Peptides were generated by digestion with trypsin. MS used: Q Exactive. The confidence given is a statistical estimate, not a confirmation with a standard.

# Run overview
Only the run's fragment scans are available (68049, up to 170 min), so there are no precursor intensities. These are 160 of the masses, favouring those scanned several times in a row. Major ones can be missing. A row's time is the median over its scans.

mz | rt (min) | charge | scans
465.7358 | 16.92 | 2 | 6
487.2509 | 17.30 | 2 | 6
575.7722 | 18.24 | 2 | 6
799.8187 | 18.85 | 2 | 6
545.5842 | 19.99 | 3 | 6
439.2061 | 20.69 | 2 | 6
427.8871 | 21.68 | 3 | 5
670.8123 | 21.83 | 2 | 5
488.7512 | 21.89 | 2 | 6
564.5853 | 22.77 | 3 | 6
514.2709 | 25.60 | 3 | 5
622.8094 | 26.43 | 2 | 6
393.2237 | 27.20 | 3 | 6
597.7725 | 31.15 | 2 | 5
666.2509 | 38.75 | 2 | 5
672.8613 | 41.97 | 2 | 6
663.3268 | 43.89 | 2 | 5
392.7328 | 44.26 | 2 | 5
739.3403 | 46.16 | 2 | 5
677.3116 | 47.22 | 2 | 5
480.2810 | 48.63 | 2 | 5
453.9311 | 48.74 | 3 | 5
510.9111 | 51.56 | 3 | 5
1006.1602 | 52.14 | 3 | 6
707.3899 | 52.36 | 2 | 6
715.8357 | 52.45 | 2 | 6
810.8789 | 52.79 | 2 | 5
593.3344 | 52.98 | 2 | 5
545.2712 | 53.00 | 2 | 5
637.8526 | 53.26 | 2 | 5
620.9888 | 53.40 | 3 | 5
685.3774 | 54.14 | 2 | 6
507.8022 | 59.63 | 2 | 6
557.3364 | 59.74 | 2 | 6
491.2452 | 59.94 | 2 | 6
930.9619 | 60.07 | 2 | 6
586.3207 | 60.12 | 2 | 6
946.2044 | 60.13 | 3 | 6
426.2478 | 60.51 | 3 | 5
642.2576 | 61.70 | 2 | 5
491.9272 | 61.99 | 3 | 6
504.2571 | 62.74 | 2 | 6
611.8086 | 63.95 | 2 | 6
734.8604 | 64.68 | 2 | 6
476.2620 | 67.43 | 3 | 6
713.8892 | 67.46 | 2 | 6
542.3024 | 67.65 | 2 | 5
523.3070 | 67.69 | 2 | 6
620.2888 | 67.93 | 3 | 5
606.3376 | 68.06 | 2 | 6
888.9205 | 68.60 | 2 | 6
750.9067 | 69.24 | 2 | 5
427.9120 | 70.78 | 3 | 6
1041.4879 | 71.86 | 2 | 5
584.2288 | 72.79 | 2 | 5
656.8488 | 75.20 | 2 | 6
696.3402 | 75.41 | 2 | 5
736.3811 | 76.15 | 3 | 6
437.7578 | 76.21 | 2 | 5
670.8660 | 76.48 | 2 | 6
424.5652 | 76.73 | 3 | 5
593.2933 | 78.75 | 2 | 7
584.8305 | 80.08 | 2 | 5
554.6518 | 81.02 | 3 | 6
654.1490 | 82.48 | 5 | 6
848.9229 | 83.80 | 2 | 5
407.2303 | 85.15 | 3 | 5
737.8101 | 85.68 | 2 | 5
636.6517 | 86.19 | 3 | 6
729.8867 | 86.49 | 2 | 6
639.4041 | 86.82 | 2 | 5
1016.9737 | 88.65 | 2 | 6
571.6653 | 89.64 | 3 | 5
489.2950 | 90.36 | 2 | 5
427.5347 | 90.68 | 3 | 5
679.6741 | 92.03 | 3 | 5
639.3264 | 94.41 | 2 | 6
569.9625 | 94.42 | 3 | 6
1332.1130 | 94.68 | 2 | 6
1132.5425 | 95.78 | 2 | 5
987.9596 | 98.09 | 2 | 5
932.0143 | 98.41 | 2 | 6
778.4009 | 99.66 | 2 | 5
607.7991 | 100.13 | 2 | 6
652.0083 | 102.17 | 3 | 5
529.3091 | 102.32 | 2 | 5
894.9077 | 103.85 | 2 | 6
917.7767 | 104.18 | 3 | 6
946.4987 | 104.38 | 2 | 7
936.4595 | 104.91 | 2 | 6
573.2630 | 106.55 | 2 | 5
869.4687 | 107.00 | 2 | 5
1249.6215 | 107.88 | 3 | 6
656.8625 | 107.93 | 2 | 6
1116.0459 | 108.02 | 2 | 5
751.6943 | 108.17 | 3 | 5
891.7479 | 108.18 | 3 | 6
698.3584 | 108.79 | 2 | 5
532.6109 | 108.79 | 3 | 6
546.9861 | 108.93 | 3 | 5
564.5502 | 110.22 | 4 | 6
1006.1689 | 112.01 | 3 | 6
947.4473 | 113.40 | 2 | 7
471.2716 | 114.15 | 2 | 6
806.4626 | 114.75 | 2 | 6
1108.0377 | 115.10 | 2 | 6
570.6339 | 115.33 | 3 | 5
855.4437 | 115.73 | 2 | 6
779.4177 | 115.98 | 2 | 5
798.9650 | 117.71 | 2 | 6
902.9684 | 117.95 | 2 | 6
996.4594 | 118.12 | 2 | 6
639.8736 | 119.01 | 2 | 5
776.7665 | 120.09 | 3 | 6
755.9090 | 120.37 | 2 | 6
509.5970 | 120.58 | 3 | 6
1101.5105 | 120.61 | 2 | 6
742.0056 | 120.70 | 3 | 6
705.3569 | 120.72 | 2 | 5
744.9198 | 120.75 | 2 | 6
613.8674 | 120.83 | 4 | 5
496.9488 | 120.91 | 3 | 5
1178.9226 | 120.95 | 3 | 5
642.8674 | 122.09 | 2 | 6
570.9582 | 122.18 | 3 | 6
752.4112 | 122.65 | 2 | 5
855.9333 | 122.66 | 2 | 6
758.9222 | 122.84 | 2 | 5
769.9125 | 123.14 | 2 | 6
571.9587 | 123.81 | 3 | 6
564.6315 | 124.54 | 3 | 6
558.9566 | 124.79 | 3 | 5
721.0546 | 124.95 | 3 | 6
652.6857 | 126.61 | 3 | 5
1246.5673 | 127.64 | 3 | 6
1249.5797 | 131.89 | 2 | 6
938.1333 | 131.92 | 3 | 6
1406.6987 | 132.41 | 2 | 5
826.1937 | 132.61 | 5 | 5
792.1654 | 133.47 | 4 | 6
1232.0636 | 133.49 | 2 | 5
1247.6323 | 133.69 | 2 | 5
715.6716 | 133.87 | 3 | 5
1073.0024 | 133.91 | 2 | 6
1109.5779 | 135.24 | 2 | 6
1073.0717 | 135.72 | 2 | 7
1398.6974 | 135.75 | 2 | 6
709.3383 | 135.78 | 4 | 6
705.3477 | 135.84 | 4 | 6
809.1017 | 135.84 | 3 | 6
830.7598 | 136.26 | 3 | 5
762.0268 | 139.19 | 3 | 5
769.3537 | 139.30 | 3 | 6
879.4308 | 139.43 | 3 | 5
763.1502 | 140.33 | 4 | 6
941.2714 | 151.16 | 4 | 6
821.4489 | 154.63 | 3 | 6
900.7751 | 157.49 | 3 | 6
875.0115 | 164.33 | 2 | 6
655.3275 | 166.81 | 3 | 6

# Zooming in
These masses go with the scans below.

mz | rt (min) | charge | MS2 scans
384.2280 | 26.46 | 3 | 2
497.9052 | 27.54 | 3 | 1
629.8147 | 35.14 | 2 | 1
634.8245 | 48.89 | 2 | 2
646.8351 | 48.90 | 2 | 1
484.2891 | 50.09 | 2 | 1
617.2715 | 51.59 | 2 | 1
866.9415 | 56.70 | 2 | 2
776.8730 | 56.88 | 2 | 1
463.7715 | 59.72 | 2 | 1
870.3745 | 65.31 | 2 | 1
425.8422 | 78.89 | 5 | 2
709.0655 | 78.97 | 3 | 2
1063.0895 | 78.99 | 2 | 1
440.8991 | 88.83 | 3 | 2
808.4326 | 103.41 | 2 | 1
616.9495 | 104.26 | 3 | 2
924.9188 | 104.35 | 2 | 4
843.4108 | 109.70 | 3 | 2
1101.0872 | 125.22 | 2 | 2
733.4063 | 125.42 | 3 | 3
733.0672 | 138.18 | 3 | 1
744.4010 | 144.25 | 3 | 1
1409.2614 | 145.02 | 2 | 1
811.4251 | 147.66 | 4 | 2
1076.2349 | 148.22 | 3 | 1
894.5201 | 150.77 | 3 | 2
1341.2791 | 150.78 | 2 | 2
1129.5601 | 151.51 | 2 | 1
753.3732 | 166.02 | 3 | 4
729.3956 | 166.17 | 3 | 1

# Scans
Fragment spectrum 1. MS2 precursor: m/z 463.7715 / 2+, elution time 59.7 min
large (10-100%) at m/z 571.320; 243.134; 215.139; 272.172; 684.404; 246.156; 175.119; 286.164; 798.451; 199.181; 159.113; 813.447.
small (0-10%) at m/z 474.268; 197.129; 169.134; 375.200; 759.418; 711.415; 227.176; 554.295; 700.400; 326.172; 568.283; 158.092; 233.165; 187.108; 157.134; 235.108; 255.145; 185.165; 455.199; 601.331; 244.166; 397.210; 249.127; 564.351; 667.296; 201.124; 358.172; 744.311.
Peak assignments: none
Putative IDs: unknown

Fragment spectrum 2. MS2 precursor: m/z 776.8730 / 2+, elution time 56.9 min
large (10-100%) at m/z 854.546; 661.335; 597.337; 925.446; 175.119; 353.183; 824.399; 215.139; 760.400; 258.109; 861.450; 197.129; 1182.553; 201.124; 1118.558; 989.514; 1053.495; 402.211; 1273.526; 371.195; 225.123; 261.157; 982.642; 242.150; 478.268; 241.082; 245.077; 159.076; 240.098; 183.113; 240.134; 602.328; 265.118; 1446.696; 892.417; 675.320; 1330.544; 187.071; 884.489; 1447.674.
Peak assignments: {"661.335": "y5", "597.337": "y5-CH4SO", "925.446": "y7", "175.119": "y1", "353.183": "b3-H2O", "824.399": "y6", "215.139": "a2", "760.400": "y6-CH4SO", "861.450": "y7-CH4SO", "1182.553": "y9", "1053.495": "y8", "371.195": "b3", "225.123": "b2-H2O", "892.417": "b7"}
Putative IDs:
1) ELQEQTYPEM(ox)LR (0.95)
2) EQLEQTYPEM(ox)LR (0.05)

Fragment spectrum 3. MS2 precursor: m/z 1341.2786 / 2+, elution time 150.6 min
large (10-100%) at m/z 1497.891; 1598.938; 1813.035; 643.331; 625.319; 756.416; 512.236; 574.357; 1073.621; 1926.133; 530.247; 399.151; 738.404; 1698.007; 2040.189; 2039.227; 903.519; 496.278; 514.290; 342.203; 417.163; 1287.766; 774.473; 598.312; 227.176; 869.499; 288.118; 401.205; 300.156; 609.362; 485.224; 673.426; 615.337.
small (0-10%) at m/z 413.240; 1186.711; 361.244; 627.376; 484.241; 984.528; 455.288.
Peak assignments: {"1497.891": "y15", "1598.938": "y16", "1813.035": "y18", "643.331": "b6", "625.319": "b6-H2O", "756.416": "b7", "512.236": "b5-H2O", "574.357": "y6", "1073.621": "y11", "1926.133": "y19", "530.247": "b5", "399.151": "b4-H2O", "738.404": "b7-H2O", "1698.007": "y17", "903.519": "y9", "342.203": "int. DLL", "417.163": "b4", "1287.766": "y13", "774.473": "y8", "227.176": "int. LL", "869.499": "b8", "288.118": "int. TAD", "401.205": "int. TADL", "300.156": "int. ADL", "673.426": "y7", "615.337": "a6", "413.240": "int. ADLL", "1186.711": "y12", "361.244": "y3", "984.528": "b9", "455.288": "int. DLLL"}
Putative IDs:
1) ETADLLLLDVTPLTLGIETVGGVLTK (0.99)

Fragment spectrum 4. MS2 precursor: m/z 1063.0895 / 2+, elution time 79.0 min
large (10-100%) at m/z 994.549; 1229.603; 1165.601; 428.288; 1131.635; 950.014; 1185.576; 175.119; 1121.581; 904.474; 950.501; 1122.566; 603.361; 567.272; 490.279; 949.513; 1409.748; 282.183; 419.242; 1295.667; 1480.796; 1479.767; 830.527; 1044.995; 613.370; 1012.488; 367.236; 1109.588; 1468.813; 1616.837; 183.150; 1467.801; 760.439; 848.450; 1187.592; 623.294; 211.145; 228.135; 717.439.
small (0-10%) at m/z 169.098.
Peak assignments: {"994.549": "y9", "428.288": "y4", "1131.635": "b10", "950.014": "y17 2+ 13C", "603.361": "int. PIAHAI", "567.272": "int. PHFGQ", "490.279": "int. PIAHA", "949.513": "y17 2+", "282.183": "int. PIA", "419.242": "int. PIAH", "1295.667": "y11", "1479.767": "y13", "830.527": "b8", "613.370": "y6", "1109.588": "y10", "1616.837": "y14", "760.439": "y7", "211.145": "b2-NH3", "717.439": "b7"}
Putative IDs:
1) VKPIAHAIWDPHFGQPAIK (0.75)
2) VKPIAHAIWDPHFGQPALK (0.25)

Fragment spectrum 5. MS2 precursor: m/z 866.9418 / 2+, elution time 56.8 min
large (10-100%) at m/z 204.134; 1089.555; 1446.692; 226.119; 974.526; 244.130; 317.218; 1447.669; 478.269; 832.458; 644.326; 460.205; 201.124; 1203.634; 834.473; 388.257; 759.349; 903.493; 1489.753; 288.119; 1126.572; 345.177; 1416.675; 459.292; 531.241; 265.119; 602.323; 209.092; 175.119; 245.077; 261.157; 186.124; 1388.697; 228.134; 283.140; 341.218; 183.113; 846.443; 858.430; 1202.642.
Peak assignments: {"204.134": "y2", "1089.555": "y12", "226.119": "b2-H2O", "974.526": "y11", "244.130": "b2", "317.218": "y3", "832.458": "y9", "644.326": "b6", "460.205": "b4", "388.257": "y4", "759.349": "b7", "903.493": "y10", "1489.753": "y16", "288.119": "int. TDA", "345.177": "b3", "1416.675": "b15", "459.292": "y5", "531.241": "b5", "186.124": "y2-H2O", "1388.697": "y15", "858.430": "p-NH3 2+", "1202.642": "y13"}
Putative IDs:
1) DKTDALDAAGNTTAAIGK (0.99)

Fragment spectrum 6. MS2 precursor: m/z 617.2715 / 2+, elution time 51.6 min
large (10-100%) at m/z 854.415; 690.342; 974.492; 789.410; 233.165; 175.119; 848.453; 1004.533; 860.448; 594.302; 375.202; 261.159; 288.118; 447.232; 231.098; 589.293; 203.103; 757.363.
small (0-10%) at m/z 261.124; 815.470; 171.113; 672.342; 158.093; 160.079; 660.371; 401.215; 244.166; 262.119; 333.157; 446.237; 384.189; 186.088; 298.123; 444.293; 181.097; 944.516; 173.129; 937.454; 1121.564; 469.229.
Peak assignments: {"854.415": "y7", "175.119": "y1", "594.302": "y5", "447.232": "y4", "757.363": "y6", "158.093": "y1-NH3", "937.454": "y8-CH4SO"}
Putative IDs:
1) MTM(ox)PYFSNAR (0.50)
2) M(ox)TMPYFSNAR (0.45)

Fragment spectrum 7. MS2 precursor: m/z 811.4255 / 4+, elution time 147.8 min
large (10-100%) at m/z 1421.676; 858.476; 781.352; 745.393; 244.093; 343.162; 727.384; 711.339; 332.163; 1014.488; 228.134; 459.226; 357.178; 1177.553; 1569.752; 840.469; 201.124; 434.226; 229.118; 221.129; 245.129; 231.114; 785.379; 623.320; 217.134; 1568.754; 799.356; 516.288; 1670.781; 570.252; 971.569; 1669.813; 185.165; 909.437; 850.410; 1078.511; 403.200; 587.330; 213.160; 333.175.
Peak assignments: {"1421.676": "y11", "858.476": "b9", "781.352": "y6-H2O", "745.393": "b8", "244.093": "int. QD", "343.162": "int. VQD", "727.384": "b8-H2O", "711.339": "y11 2+", "332.163": "b3", "1014.488": "y8", "228.134": "int. VQ", "357.178": "int. QDL", "1177.553": "y9", "1569.752": "y12 13C", "840.469": "b9-H2O", "201.124": "int. DL-CO", "434.226": "y4", "229.118": "int. DL", "245.129": "int. FP", "623.320": "int. PFYSK", "217.134": "int. FP-CO", "1568.754": "y12", "799.356": "y6", "516.288": "b5", "971.569": "b10", "1669.813": "y13", "185.165": "int. IV-CO", "909.437": "y7-H2O", "1078.511": "y17-NH3 2+", "403.200": "int. AM(ox)LA", "587.330": "b6", "213.160": "int. IV", "333.175": "y3"}
Putative IDs:
1) IAM(ox)LAATGLIVQDLFTFPFYSKW(ox)YTGEK (0.70)

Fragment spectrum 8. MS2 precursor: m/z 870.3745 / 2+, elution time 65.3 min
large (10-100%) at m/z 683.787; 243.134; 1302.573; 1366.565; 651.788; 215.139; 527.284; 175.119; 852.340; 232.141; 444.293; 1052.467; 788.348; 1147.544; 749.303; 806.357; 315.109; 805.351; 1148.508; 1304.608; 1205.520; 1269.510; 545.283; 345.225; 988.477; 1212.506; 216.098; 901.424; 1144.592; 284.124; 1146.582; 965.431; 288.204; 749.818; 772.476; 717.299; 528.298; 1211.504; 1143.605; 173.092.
Peak assignments: {"683.787": "y12 2+", "243.134": "b2", "1302.573": "y12-CH4SO", "1366.565": "y12", "651.788": "y12-CH4SO 2+", "215.139": "a2", "175.119": "y1", "852.340": "y7", "1052.467": "y9", "788.348": "y7-CH4SO", "749.303": "y13 2+", "1205.520": "y11-CH4SO", "1269.510": "y11", "545.283": "y5", "1212.506": "y10", "965.431": "y8"}
Putative IDs:
1) IEMPGC(cam)SLC(cam)M(ox)GNQAR (0.99)

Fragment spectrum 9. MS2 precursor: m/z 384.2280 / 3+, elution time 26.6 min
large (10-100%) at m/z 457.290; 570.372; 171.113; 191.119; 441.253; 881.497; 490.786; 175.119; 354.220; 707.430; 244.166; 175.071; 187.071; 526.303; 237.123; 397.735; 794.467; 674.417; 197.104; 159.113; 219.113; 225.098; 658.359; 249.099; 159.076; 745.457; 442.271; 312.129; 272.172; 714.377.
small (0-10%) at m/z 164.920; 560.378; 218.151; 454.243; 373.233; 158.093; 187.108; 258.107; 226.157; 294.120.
Peak assignments: {"457.290": "y4", "570.372": "y5", "171.113": "b2", "441.253": "y8 2+", "881.497": "y8", "490.786": "y9 2+", "354.220": "y6 2+", "707.430": "y6", "244.166": "y2", "175.071": "int. SS", "526.303": "y10 2+", "397.735": "y7 2+", "794.467": "y7", "197.104": "int. SH-CO", "159.113": "int. VS-CO", "225.098": "int. SH", "312.129": "int. SSH", "187.108": "int. VS", "226.157": "y2-H2O", "294.120": "int. SSH-H2O"}
Putative IDs:
1) VAVSSHLGRPK (0.99)

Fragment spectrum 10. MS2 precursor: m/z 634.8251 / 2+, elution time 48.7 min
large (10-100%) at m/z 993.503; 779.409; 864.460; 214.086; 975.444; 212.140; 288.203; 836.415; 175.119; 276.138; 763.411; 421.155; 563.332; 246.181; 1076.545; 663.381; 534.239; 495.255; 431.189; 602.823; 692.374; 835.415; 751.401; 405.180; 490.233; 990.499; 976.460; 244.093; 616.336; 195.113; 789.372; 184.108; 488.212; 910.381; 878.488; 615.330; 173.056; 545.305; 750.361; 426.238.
Peak assignments: {"993.503": "y8", "779.409": "y6", "212.140": "b2-CH4SO", "276.138": "b2", "421.155": "int. PYC(cam)", "246.181": "y2", "1076.545": "y9-CH4SO", "534.239": "int. PYC(cam)I", "602.823": "p-CH4SO 2+", "490.233": "b4", "910.381": "b7", "878.488": "y7", "426.238": "b4-CH4SO"}
Putative IDs:
1) KM(ox)DVPYC(cam)IVK (0.99)

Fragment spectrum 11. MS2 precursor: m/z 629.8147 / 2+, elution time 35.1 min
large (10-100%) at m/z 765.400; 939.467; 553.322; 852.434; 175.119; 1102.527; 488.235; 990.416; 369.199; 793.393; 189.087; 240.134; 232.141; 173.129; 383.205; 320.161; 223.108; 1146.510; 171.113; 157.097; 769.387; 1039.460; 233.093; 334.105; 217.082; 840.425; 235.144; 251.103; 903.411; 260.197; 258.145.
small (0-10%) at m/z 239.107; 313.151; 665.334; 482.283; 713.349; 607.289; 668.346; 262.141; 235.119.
Peak assignments: none
Putative IDs: none found

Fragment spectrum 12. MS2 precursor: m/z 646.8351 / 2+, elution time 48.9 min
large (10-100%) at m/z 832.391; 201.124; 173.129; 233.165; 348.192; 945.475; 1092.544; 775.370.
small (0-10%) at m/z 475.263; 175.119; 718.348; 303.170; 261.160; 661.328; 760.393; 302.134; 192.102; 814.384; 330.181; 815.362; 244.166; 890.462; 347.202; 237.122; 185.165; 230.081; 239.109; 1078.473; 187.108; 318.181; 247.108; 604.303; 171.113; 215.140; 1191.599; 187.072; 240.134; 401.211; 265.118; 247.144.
Peak assignments: {"832.391": "y10", "201.124": "b2", "173.129": "a2", "233.165": "int. FI-CO", "348.192": "b3", "945.475": "y11", "1092.544": "y12", "775.370": "y9", "475.263": "y5", "175.119": "y1", "718.348": "y8", "261.160": "int. FI", "661.328": "y7", "814.384": "y10-H2O", "330.181": "b3-H2O", "815.362": "y10-NH3", "347.202": "y3", "318.181": "int. FIG", "604.303": "y6", "171.113": "int. IG", "187.072": "int. GE", "401.211": "y4-NH3", "247.144": "int. VF"}
Putative IDs:
1) TVFIGGGGEGATAR (0.99)

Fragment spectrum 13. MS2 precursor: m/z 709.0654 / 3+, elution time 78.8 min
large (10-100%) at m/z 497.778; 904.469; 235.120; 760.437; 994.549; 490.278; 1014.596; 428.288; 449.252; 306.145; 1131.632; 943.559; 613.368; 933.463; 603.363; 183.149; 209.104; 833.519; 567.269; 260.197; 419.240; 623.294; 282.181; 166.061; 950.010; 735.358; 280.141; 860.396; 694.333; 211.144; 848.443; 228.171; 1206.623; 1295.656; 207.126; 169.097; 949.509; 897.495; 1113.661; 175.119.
Peak assignments: {"497.778": "y9 2+", "760.437": "y7", "994.549": "y9", "490.278": "int. PIAHA", "428.288": "y4", "449.252": "y8 2+", "1131.632": "b10", "613.368": "y6", "603.363": "int. PIAHAI", "567.269": "int. PHFGQ", "260.197": "y2", "419.240": "int. PIAH", "282.181": "int. PIA", "950.010": "y17 2+ 13C", "280.141": "int. AHA", "211.144": "b2-NH3", "228.171": "b2", "1295.656": "y11", "949.509": "y17 2+", "897.495": "y8"}
Putative IDs:
1) VKPIAHAIWDPHFGQPAIK (0.65)
2) VKPIAHAIWDPHFGQPALK (0.20)
Further peaks fit a co-eluting peptide: AAYVAGADLQALKK [z=2] - b3 306.145, y9 943.559, y10 1014.596, y11 1113.661

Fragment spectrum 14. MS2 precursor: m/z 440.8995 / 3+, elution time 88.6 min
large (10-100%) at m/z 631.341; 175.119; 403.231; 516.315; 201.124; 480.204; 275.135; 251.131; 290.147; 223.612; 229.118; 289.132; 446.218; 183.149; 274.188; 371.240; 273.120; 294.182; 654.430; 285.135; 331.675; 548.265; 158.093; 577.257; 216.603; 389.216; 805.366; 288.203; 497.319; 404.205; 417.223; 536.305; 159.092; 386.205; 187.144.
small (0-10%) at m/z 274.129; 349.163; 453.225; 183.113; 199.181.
Peak assignments: {"631.341": "y5", "175.119": "y1", "403.231": "y3", "516.315": "y4", "201.124": "int. ID-CO", "480.204": "b5", "290.147": "y2", "229.118": "int. ID", "289.132": "b6 2+", "273.120": "y2-NH3", "158.093": "y1-NH3", "577.257": "b6", "805.366": "b8", "386.205": "y3-NH3", "274.129": "b3-H2O", "349.163": "b4"}
Putative IDs:
1) GPHGMPIDLLDR (0.99)

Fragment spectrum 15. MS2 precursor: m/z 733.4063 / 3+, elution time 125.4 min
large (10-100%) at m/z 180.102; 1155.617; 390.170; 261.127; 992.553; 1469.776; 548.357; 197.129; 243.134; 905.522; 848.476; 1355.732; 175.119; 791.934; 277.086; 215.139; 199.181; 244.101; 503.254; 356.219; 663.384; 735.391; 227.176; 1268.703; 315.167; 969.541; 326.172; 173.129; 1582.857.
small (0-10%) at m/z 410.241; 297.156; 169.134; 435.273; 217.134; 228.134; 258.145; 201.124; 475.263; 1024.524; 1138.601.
Peak assignments: none
Putative IDs: no confident match

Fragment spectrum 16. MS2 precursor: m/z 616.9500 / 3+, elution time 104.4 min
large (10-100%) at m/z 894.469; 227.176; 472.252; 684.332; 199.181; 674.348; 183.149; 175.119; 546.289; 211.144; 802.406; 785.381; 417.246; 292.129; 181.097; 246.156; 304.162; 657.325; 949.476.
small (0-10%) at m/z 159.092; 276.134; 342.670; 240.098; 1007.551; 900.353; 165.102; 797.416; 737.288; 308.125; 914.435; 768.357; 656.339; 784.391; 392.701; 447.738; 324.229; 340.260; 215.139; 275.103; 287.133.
Peak assignments: {"674.348": "y5", "175.119": "y1", "546.289": "y4", "802.406": "y6", "785.381": "y6-NH3", "417.246": "y3", "292.129": "b2", "304.162": "y2", "657.325": "y5-NH3", "949.476": "y7", "159.092": "W immonium", "900.353": "b7", "737.288": "b6", "308.125": "int. SGY", "656.339": "y5-H2O", "784.391": "y6-H2O", "392.701": "y6-H2O 2+", "275.103": "b2-NH3", "287.133": "y2-NH3"}
Putative IDs:
1) YQWDSGYFQQEIER (0.99)

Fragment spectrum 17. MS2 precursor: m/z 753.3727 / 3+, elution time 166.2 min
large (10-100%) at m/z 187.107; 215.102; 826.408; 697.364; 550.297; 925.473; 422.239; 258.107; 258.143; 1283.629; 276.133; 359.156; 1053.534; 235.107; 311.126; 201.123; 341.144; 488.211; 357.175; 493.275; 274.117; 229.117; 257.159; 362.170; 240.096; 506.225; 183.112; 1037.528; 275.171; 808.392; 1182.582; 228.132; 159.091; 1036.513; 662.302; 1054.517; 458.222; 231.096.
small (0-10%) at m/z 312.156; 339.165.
Peak assignments: {"187.107": "a2", "215.102": "b2", "826.408": "y7", "697.364": "y6", "550.297": "y5", "925.473": "y8", "422.239": "y3", "258.107": "int. EQ", "258.143": "y2-NH3", "1283.629": "y11", "276.133": "int. FQ", "359.156": "int. TEQ", "1053.534": "y9", "235.107": "int. FS", "201.123": "int. VT", "341.144": "int. TEQ-H2O", "488.211": "b5-H2O", "357.175": "int. EQV", "493.275": "y4", "229.117": "int. EV", "257.159": "y2-H2O", "362.170": "b3", "240.096": "int. EQ-H2O", "506.225": "b5", "183.112": "int. VT-H2O", "275.171": "y2", "808.392": "y7-H2O", "1182.582": "y10", "228.132": "int. QV", "1036.513": "y9-NH3", "458.222": "int. VTEQ", "231.096": "int. TE", "339.165": "int. EQV-H2O"}
Putative IDs:
1) DVFSGIGAEVTEQVEFGAFQK (0.99)

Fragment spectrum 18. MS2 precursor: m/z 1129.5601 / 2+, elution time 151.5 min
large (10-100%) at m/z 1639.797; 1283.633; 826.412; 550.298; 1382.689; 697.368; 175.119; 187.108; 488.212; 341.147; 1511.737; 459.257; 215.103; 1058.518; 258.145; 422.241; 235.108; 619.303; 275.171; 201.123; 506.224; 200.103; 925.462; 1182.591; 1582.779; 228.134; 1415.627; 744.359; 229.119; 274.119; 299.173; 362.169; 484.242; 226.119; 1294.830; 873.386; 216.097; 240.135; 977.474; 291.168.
The same neutral mass as scan 17, in a different charge state, but 15 min earlier. Shared peaks include scan 17's b5, y2, y3, y5, y6, y7, y10 and y11.
Peak assignments: {"1639.797": "y15", "1283.633": "y11", "826.412": "y7", "550.298": "y5", "1382.689": "y12", "697.368": "y6", "187.108": "a2", "488.212": "b5-H2O", "1511.737": "y13", "215.103": "b2", "1058.518": "b11-H2O", "258.145": "y2-NH3", "422.241": "y3", "235.108": "int. FS", "619.303": "b6", "275.171": "y2", "201.123": "int. VT", "506.224": "b5", "1182.591": "y10", "1582.779": "y14", "228.134": "int. QV", "229.119": "int. EV", "299.173": "int. GIGA", "362.169": "b3"}
Putative IDs:
1) DVFSGIGAEVTEQVEFGAFQK (0.99)

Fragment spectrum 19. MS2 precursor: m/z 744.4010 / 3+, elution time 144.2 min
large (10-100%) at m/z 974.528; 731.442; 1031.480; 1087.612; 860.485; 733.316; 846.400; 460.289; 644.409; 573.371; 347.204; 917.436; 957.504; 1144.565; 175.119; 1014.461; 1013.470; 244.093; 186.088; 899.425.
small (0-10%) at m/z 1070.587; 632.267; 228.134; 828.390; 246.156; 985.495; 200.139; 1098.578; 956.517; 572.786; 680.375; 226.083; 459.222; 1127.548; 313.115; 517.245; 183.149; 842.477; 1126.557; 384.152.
Peak assignments: {"974.528": "y9", "731.442": "y7", "1031.480": "b11", "1087.612": "y10", "860.485": "y8", "733.316": "b8", "846.400": "b9", "460.289": "y4", "644.409": "y6", "573.371": "y5", "347.204": "y3", "917.436": "b10", "957.504": "y9-NH3", "1144.565": "b12", "175.119": "y1", "1014.461": "b11-NH3", "1013.470": "b11-H2O", "244.093": "int. NE", "186.088": "int. AN", "899.425": "b10-H2O", "1070.587": "y10-NH3", "228.134": "a3", "828.390": "b9-H2O", "246.156": "y2", "956.517": "y9-H2O", "226.083": "int. NE-H2O", "1127.548": "b12-NH3", "517.245": "int. PGFSGA", "842.477": "y8-H2O", "1126.557": "b12-H2O"}
Putative IDs:
1) TPGFSGADLANLLNESAILTAR (0.99)

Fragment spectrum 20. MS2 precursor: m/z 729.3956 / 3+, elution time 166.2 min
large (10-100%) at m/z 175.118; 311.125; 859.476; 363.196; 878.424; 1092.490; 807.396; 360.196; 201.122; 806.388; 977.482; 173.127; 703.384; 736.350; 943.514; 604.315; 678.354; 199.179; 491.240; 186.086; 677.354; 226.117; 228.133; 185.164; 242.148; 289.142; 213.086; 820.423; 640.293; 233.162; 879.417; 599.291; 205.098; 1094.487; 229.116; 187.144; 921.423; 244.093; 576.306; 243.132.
Peak assignments: {"175.118": "y1", "859.476": "y9", "807.396": "y16-NH3 2+", "360.196": "y4", "201.122": "b2", "173.127": "a2", "703.384": "y7", "604.315": "y6", "491.240": "y5", "186.086": "int. GAG", "242.148": "int. GIA"}
Putative IDs:
1) TVGIALNLESDNVGVVLMGAGR isolated at M+1 (0.60)
2) TVGIALN(deam)LESDNVGVVLMGAGR (0.15)
3) TVGIALNLESDN(deam)VGVVLMGAGR (0.15)

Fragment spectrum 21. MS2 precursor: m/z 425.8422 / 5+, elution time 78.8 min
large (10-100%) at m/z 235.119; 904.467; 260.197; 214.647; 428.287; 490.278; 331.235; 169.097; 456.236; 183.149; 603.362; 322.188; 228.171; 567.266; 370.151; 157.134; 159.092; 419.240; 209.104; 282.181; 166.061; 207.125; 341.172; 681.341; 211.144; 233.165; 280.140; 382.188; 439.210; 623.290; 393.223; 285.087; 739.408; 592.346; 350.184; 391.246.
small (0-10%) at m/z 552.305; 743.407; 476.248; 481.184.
Peak assignments: {"260.197": "y2", "214.647": "y4 2+", "428.287": "y4", "490.278": "int. PIAHA", "331.235": "y3", "603.362": "int. PIAHAI", "322.188": "int. IAH", "228.171": "b2", "567.266": "int. PHFGQ", "159.092": "W immonium", "419.240": "int. PIAH", "282.181": "int. PIA", "211.144": "b2-NH3", "280.140": "int. AHA", "382.188": "int. PHF", "439.210": "int. PHFG", "393.223": "int. IAHA", "743.407": "y7-NH3"}
Putative IDs:
1) VKPIAHAIWDPHFGQPAIK (0.45)
2) VKPIAHAIWDPHFGQPALK (0.15)

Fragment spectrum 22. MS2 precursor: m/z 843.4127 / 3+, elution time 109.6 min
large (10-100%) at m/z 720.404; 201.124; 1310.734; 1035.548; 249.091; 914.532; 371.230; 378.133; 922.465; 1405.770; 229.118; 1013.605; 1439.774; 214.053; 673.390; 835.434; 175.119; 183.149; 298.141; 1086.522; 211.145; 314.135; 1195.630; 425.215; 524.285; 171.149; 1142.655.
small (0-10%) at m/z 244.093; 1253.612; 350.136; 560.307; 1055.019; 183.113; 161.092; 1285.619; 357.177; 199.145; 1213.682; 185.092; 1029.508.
Peak assignments: none
Putative IDs: unidentified

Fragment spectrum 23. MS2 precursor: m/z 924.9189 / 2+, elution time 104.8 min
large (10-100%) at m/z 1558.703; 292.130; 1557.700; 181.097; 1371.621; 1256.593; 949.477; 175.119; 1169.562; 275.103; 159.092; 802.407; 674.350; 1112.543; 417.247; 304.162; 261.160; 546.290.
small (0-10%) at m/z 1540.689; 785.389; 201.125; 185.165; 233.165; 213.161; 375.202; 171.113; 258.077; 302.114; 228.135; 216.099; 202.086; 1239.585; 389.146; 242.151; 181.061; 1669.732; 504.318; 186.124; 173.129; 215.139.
Same neutral mass as scan 16, in a different charge state and at about the same time. The peaks in common include scan 16's b2, y1, y2, y3, y4, y5, y6 and y7.
Peak assignments: {"1558.703": "y12 13C", "292.130": "b2", "1557.700": "y12", "1371.621": "y11", "1256.593": "y10", "949.477": "y7", "175.119": "y1", "1169.562": "y9", "275.103": "b2-NH3", "159.092": "W immonium", "802.407": "y6", "674.350": "y5", "1112.543": "y8", "417.247": "y3", "304.162": "y2", "546.290": "y4", "302.114": "int. WD", "389.146": "int. WDS"}
Putative IDs:
1) YQWDSGYFQQEIER (0.99)

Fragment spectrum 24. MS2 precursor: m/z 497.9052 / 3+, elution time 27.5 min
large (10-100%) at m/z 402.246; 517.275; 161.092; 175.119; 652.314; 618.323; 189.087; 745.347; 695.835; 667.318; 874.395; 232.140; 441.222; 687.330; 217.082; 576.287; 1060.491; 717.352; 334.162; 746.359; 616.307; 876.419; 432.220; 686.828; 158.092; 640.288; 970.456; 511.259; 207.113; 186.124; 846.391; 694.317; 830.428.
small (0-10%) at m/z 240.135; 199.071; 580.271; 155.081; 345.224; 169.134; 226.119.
Peak assignments: none
Putative IDs: no confident match

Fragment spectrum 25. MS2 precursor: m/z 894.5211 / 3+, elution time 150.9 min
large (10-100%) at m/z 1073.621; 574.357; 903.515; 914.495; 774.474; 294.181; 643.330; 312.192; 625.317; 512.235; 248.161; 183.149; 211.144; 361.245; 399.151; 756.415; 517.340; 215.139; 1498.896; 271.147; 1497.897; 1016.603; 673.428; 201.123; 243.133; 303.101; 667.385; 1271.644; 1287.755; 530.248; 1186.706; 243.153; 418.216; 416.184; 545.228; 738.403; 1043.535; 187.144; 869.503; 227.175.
The same neutral mass as scan 3, at another charge and at about the same time. The peaks in common include that scan's y6, y7, y8, y9, y11, y12, y13 and y15.
Peak assignments: {"1073.621": "y11", "574.357": "y6", "903.515": "y9", "774.474": "y8", "294.181": "int. TPL-H2O", "643.330": "b6", "312.192": "int. TPL", "625.317": "b6-H2O", "512.235": "b5-H2O", "248.161": "y2", "183.149": "int. PL-CO", "211.144": "int. PL", "361.245": "y3", "399.151": "b4-H2O", "756.415": "b7", "517.340": "y5", "215.139": "int. LT", "1498.896": "y15 13C", "1497.897": "y15", "1016.603": "y10", "673.428": "y7", "201.123": "int. VT", "243.133": "int. IE", "1287.755": "y13", "530.248": "b5", "1186.706": "y12", "738.403": "b7-H2O", "187.144": "int. LT-CO", "869.503": "b8", "227.175": "int. LL"}
Putative IDs:
1) ETADLLLLDVTPLTLGIETVGGVLTK (0.99)

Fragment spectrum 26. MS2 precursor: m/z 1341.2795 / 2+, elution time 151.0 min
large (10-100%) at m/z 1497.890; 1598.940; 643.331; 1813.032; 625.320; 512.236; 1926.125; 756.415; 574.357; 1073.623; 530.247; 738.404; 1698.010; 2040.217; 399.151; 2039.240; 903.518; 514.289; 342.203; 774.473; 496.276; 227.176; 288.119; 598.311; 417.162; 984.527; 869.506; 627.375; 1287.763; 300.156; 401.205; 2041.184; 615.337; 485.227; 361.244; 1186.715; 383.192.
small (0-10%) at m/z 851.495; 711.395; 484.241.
Same precursor as scan 3 and at about the same time. Shared peaks include scan 3's y11, y12, y13, y15, y16, y17, y18 and y19.
Peak assignments: {"1497.890": "y15", "1598.940": "y16", "643.331": "b6", "1813.032": "y18", "625.320": "b6-H2O", "512.236": "b5-H2O", "1926.125": "y19", "756.415": "b7", "574.357": "y6", "1073.623": "y11", "530.247": "b5", "738.404": "b7-H2O", "1698.010": "y17", "399.151": "b4-H2O", "903.518": "y9", "342.203": "int. DLL", "774.473": "y8", "227.176": "int. LL", "288.119": "int. TAD", "417.162": "b4", "984.527": "b9", "869.506": "b8", "1287.763": "y13", "300.156": "int. ADL", "401.205": "int. TADL", "615.337": "a6", "361.244": "y3", "1186.715": "y12", "851.495": "b8-H2O"}
Putative IDs:
1) ETADLLLLDVTPLTLGIETVGGVLTK (0.99)

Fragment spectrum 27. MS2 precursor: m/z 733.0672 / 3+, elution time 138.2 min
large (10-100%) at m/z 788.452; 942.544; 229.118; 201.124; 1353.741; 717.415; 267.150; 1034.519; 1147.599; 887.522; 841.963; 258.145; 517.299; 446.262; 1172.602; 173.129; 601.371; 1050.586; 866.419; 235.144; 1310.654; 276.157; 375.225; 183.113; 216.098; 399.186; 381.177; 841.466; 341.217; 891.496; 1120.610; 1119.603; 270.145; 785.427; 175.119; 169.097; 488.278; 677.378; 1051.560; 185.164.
Peak assignments: none
Putative IDs: unidentified

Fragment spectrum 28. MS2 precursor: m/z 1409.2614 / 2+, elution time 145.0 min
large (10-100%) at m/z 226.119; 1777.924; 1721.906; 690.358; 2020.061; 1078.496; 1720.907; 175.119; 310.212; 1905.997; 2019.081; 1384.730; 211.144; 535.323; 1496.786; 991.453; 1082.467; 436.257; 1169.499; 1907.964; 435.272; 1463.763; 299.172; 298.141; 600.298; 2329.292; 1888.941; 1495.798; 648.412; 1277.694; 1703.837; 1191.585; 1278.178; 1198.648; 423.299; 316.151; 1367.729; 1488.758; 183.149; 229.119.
Peak assignments: {"226.119": "int. PGA", "1777.924": "y19", "1721.906": "b18", "1720.907": "y18", "175.119": "y1", "310.212": "int. PLV", "1905.997": "y20", "2019.081": "y21", "535.323": "int. PQPLV", "436.257": "int. PQPL", "435.272": "y3", "299.172": "int. IQG", "1888.941": "y20-NH3", "1495.798": "y15", "648.412": "int. PQPLVI", "423.299": "int. PLVI", "1367.729": "y13"}
Putative IDs:
1) YTPQPLVIQGPGAGAAVTAAGIYADFIR (0.90)

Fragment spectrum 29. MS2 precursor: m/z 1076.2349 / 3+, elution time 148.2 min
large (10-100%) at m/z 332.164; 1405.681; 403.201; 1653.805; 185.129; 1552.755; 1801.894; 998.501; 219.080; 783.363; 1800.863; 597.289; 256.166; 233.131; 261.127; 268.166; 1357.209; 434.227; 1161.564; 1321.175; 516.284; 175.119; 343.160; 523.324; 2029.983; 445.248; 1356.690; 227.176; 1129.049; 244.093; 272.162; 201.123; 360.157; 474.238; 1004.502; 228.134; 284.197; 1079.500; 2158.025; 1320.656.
Peak assignments: {"332.164": "b3", "1405.681": "y11", "403.201": "int. AM(ox)LA", "1653.805": "y13", "185.129": "b2", "1552.755": "y12", "998.501": "y8", "219.080": "int. AM(ox)", "783.363": "y6", "1800.863": "y14", "597.289": "y5", "256.166": "int. LAA", "233.131": "int. M(ox)L-CO", "261.127": "int. M(ox)L", "268.166": "b3-CH4SO", "434.227": "y4", "1161.564": "y9", "516.284": "b5", "343.160": "int. VQD", "523.324": "b6-CH4SO", "445.248": "b4", "227.176": "int. LI", "244.093": "int. QD", "272.162": "int. TGL", "228.134": "int. VQ", "284.197": "int. GLI", "1320.656": "y22 2+"}
Putative IDs:
1) IAM(ox)LAATGLIVQDLFTFPFYSKWYTGEK (0.99)

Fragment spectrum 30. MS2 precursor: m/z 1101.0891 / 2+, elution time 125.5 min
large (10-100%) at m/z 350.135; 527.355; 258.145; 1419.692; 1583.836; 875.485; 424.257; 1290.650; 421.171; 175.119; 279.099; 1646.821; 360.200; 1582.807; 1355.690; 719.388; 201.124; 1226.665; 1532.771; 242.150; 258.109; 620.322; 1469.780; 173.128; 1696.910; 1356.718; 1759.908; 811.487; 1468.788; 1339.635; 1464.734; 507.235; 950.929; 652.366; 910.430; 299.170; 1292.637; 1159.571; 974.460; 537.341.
Peak assignments: {"258.145": "b3", "1419.692": "y14", "875.485": "y9", "424.257": "b5-H2O", "1290.650": "y13", "175.119": "y1", "1646.821": "y16", "360.200": "y4", "1355.690": "y14-CH4SO", "719.388": "y7", "201.124": "b2", "1532.771": "y15", "242.150": "int. GIA", "620.322": "y6", "1469.780": "y15-CH4SO 13C", "173.128": "a2", "1759.908": "y17", "1468.788": "y15-CH4SO", "507.235": "y5", "652.366": "b7-NH3", "299.170": "int. ALN", "537.341": "b6-H2O"}
Putative IDs:
1) TVGIALNLESDNVGVVLM(ox)GAGR (0.99)

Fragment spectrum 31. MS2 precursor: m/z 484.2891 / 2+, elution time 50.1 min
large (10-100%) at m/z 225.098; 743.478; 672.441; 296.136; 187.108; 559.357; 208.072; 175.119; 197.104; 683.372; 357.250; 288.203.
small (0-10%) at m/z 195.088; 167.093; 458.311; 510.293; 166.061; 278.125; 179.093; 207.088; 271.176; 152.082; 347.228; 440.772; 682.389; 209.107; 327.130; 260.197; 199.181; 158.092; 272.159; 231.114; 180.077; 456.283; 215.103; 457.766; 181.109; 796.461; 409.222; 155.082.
Peak assignments: {"225.098": "b2", "743.478": "y7", "672.441": "y6", "296.136": "b3", "175.119": "y1", "197.104": "a2", "288.203": "y2", "278.125": "b3-H2O", "207.088": "b2-H2O", "271.176": "y2-NH3", "440.772": "y8 2+", "158.092": "y1-NH3", "272.159": "int. ASL"}
Putative IDs:
1) SHAASLLLR (0.90)

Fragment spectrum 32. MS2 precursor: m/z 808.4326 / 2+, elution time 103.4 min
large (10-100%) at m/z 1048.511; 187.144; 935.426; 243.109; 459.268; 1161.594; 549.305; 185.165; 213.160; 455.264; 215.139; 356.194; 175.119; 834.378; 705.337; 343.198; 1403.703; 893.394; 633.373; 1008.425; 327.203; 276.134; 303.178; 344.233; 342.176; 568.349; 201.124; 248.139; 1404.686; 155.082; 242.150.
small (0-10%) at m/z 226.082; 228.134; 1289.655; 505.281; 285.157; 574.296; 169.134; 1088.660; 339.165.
Peak assignments: {"1048.511": "y10", "187.144": "int. LT-CO", "935.426": "y9", "243.109": "int. NQ", "459.268": "y5", "1161.594": "y11", "185.165": "a2", "213.160": "b2", "455.264": "b4", "215.139": "int. LT", "356.194": "int. NQI", "175.119": "y1", "834.378": "y8", "705.337": "y7", "1403.703": "y13", "327.203": "b3", "303.178": "y3", "342.176": "int. VNQ", "568.349": "b5", "242.150": "int. QI", "228.134": "int. VGA", "1289.655": "y12", "285.157": "int. GVGA", "574.296": "y6"}
Putative IDs:
1) IVNQILTEMDGVGAR (0.99)

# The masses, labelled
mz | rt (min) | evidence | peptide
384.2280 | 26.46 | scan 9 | VAVSSHLGRPK
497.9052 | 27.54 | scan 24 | unassigned
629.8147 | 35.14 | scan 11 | unassigned
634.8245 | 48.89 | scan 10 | KM(ox)DVPYC(cam)IVK
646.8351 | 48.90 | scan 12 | TVFIGGGGEGATAR
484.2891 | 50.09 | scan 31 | SHAASLLLR
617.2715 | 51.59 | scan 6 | MTM(ox)PYFSNAR (site uncertain)
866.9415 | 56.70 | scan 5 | DKTDALDAAGNTTAAIGK
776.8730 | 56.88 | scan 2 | ELQEQTYPEM(ox)LR
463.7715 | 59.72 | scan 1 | unassigned
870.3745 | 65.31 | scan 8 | IEMPGC(cam)SLC(cam)M(ox)GNQAR
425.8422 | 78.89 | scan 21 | VKPIAHAIWDPHFGQPAIK (only a guess)
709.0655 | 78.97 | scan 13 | VKPIAHAIWDPHFGQPAIK (I or L uncertain)
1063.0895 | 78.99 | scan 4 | VKPIAHAIWDPHFGQPAIK (I or L uncertain)
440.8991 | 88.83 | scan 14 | GPHGMPIDLLDR
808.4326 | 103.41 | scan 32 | IVNQILTEMDGVGAR
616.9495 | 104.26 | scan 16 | YQWDSGYFQQEIER
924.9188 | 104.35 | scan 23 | YQWDSGYFQQEIER
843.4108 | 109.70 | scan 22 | unassigned
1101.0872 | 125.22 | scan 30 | TVGIALNLESDNVGVVLM(ox)GAGR
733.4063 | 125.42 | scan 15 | unassigned
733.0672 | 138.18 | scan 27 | unassigned
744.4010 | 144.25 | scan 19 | TPGFSGADLANLLNESAILTAR
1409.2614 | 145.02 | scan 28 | YTPQPLVIQGPGAGAAVTAAGIYADFIR
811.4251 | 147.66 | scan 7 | IAM(ox)LAATGLIVQDLFTFPFYSKW(ox)YTGEK (uncertain)
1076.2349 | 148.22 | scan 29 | IAM(ox)LAATGLIVQDLFTFPFYSKWYTGEK
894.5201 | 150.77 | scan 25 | ETADLLLLDVTPLTLGIETVGGVLTK
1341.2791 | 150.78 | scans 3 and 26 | ETADLLLLDVTPLTLGIETVGGVLTK
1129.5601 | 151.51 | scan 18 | DVFSGIGAEVTEQVEFGAFQK
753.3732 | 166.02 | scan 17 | DVFSGIGAEVTEQVEFGAFQK
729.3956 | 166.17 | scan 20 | TVGIALNLESDNVGVVLMGAGR isolated at M+1 (uncertain)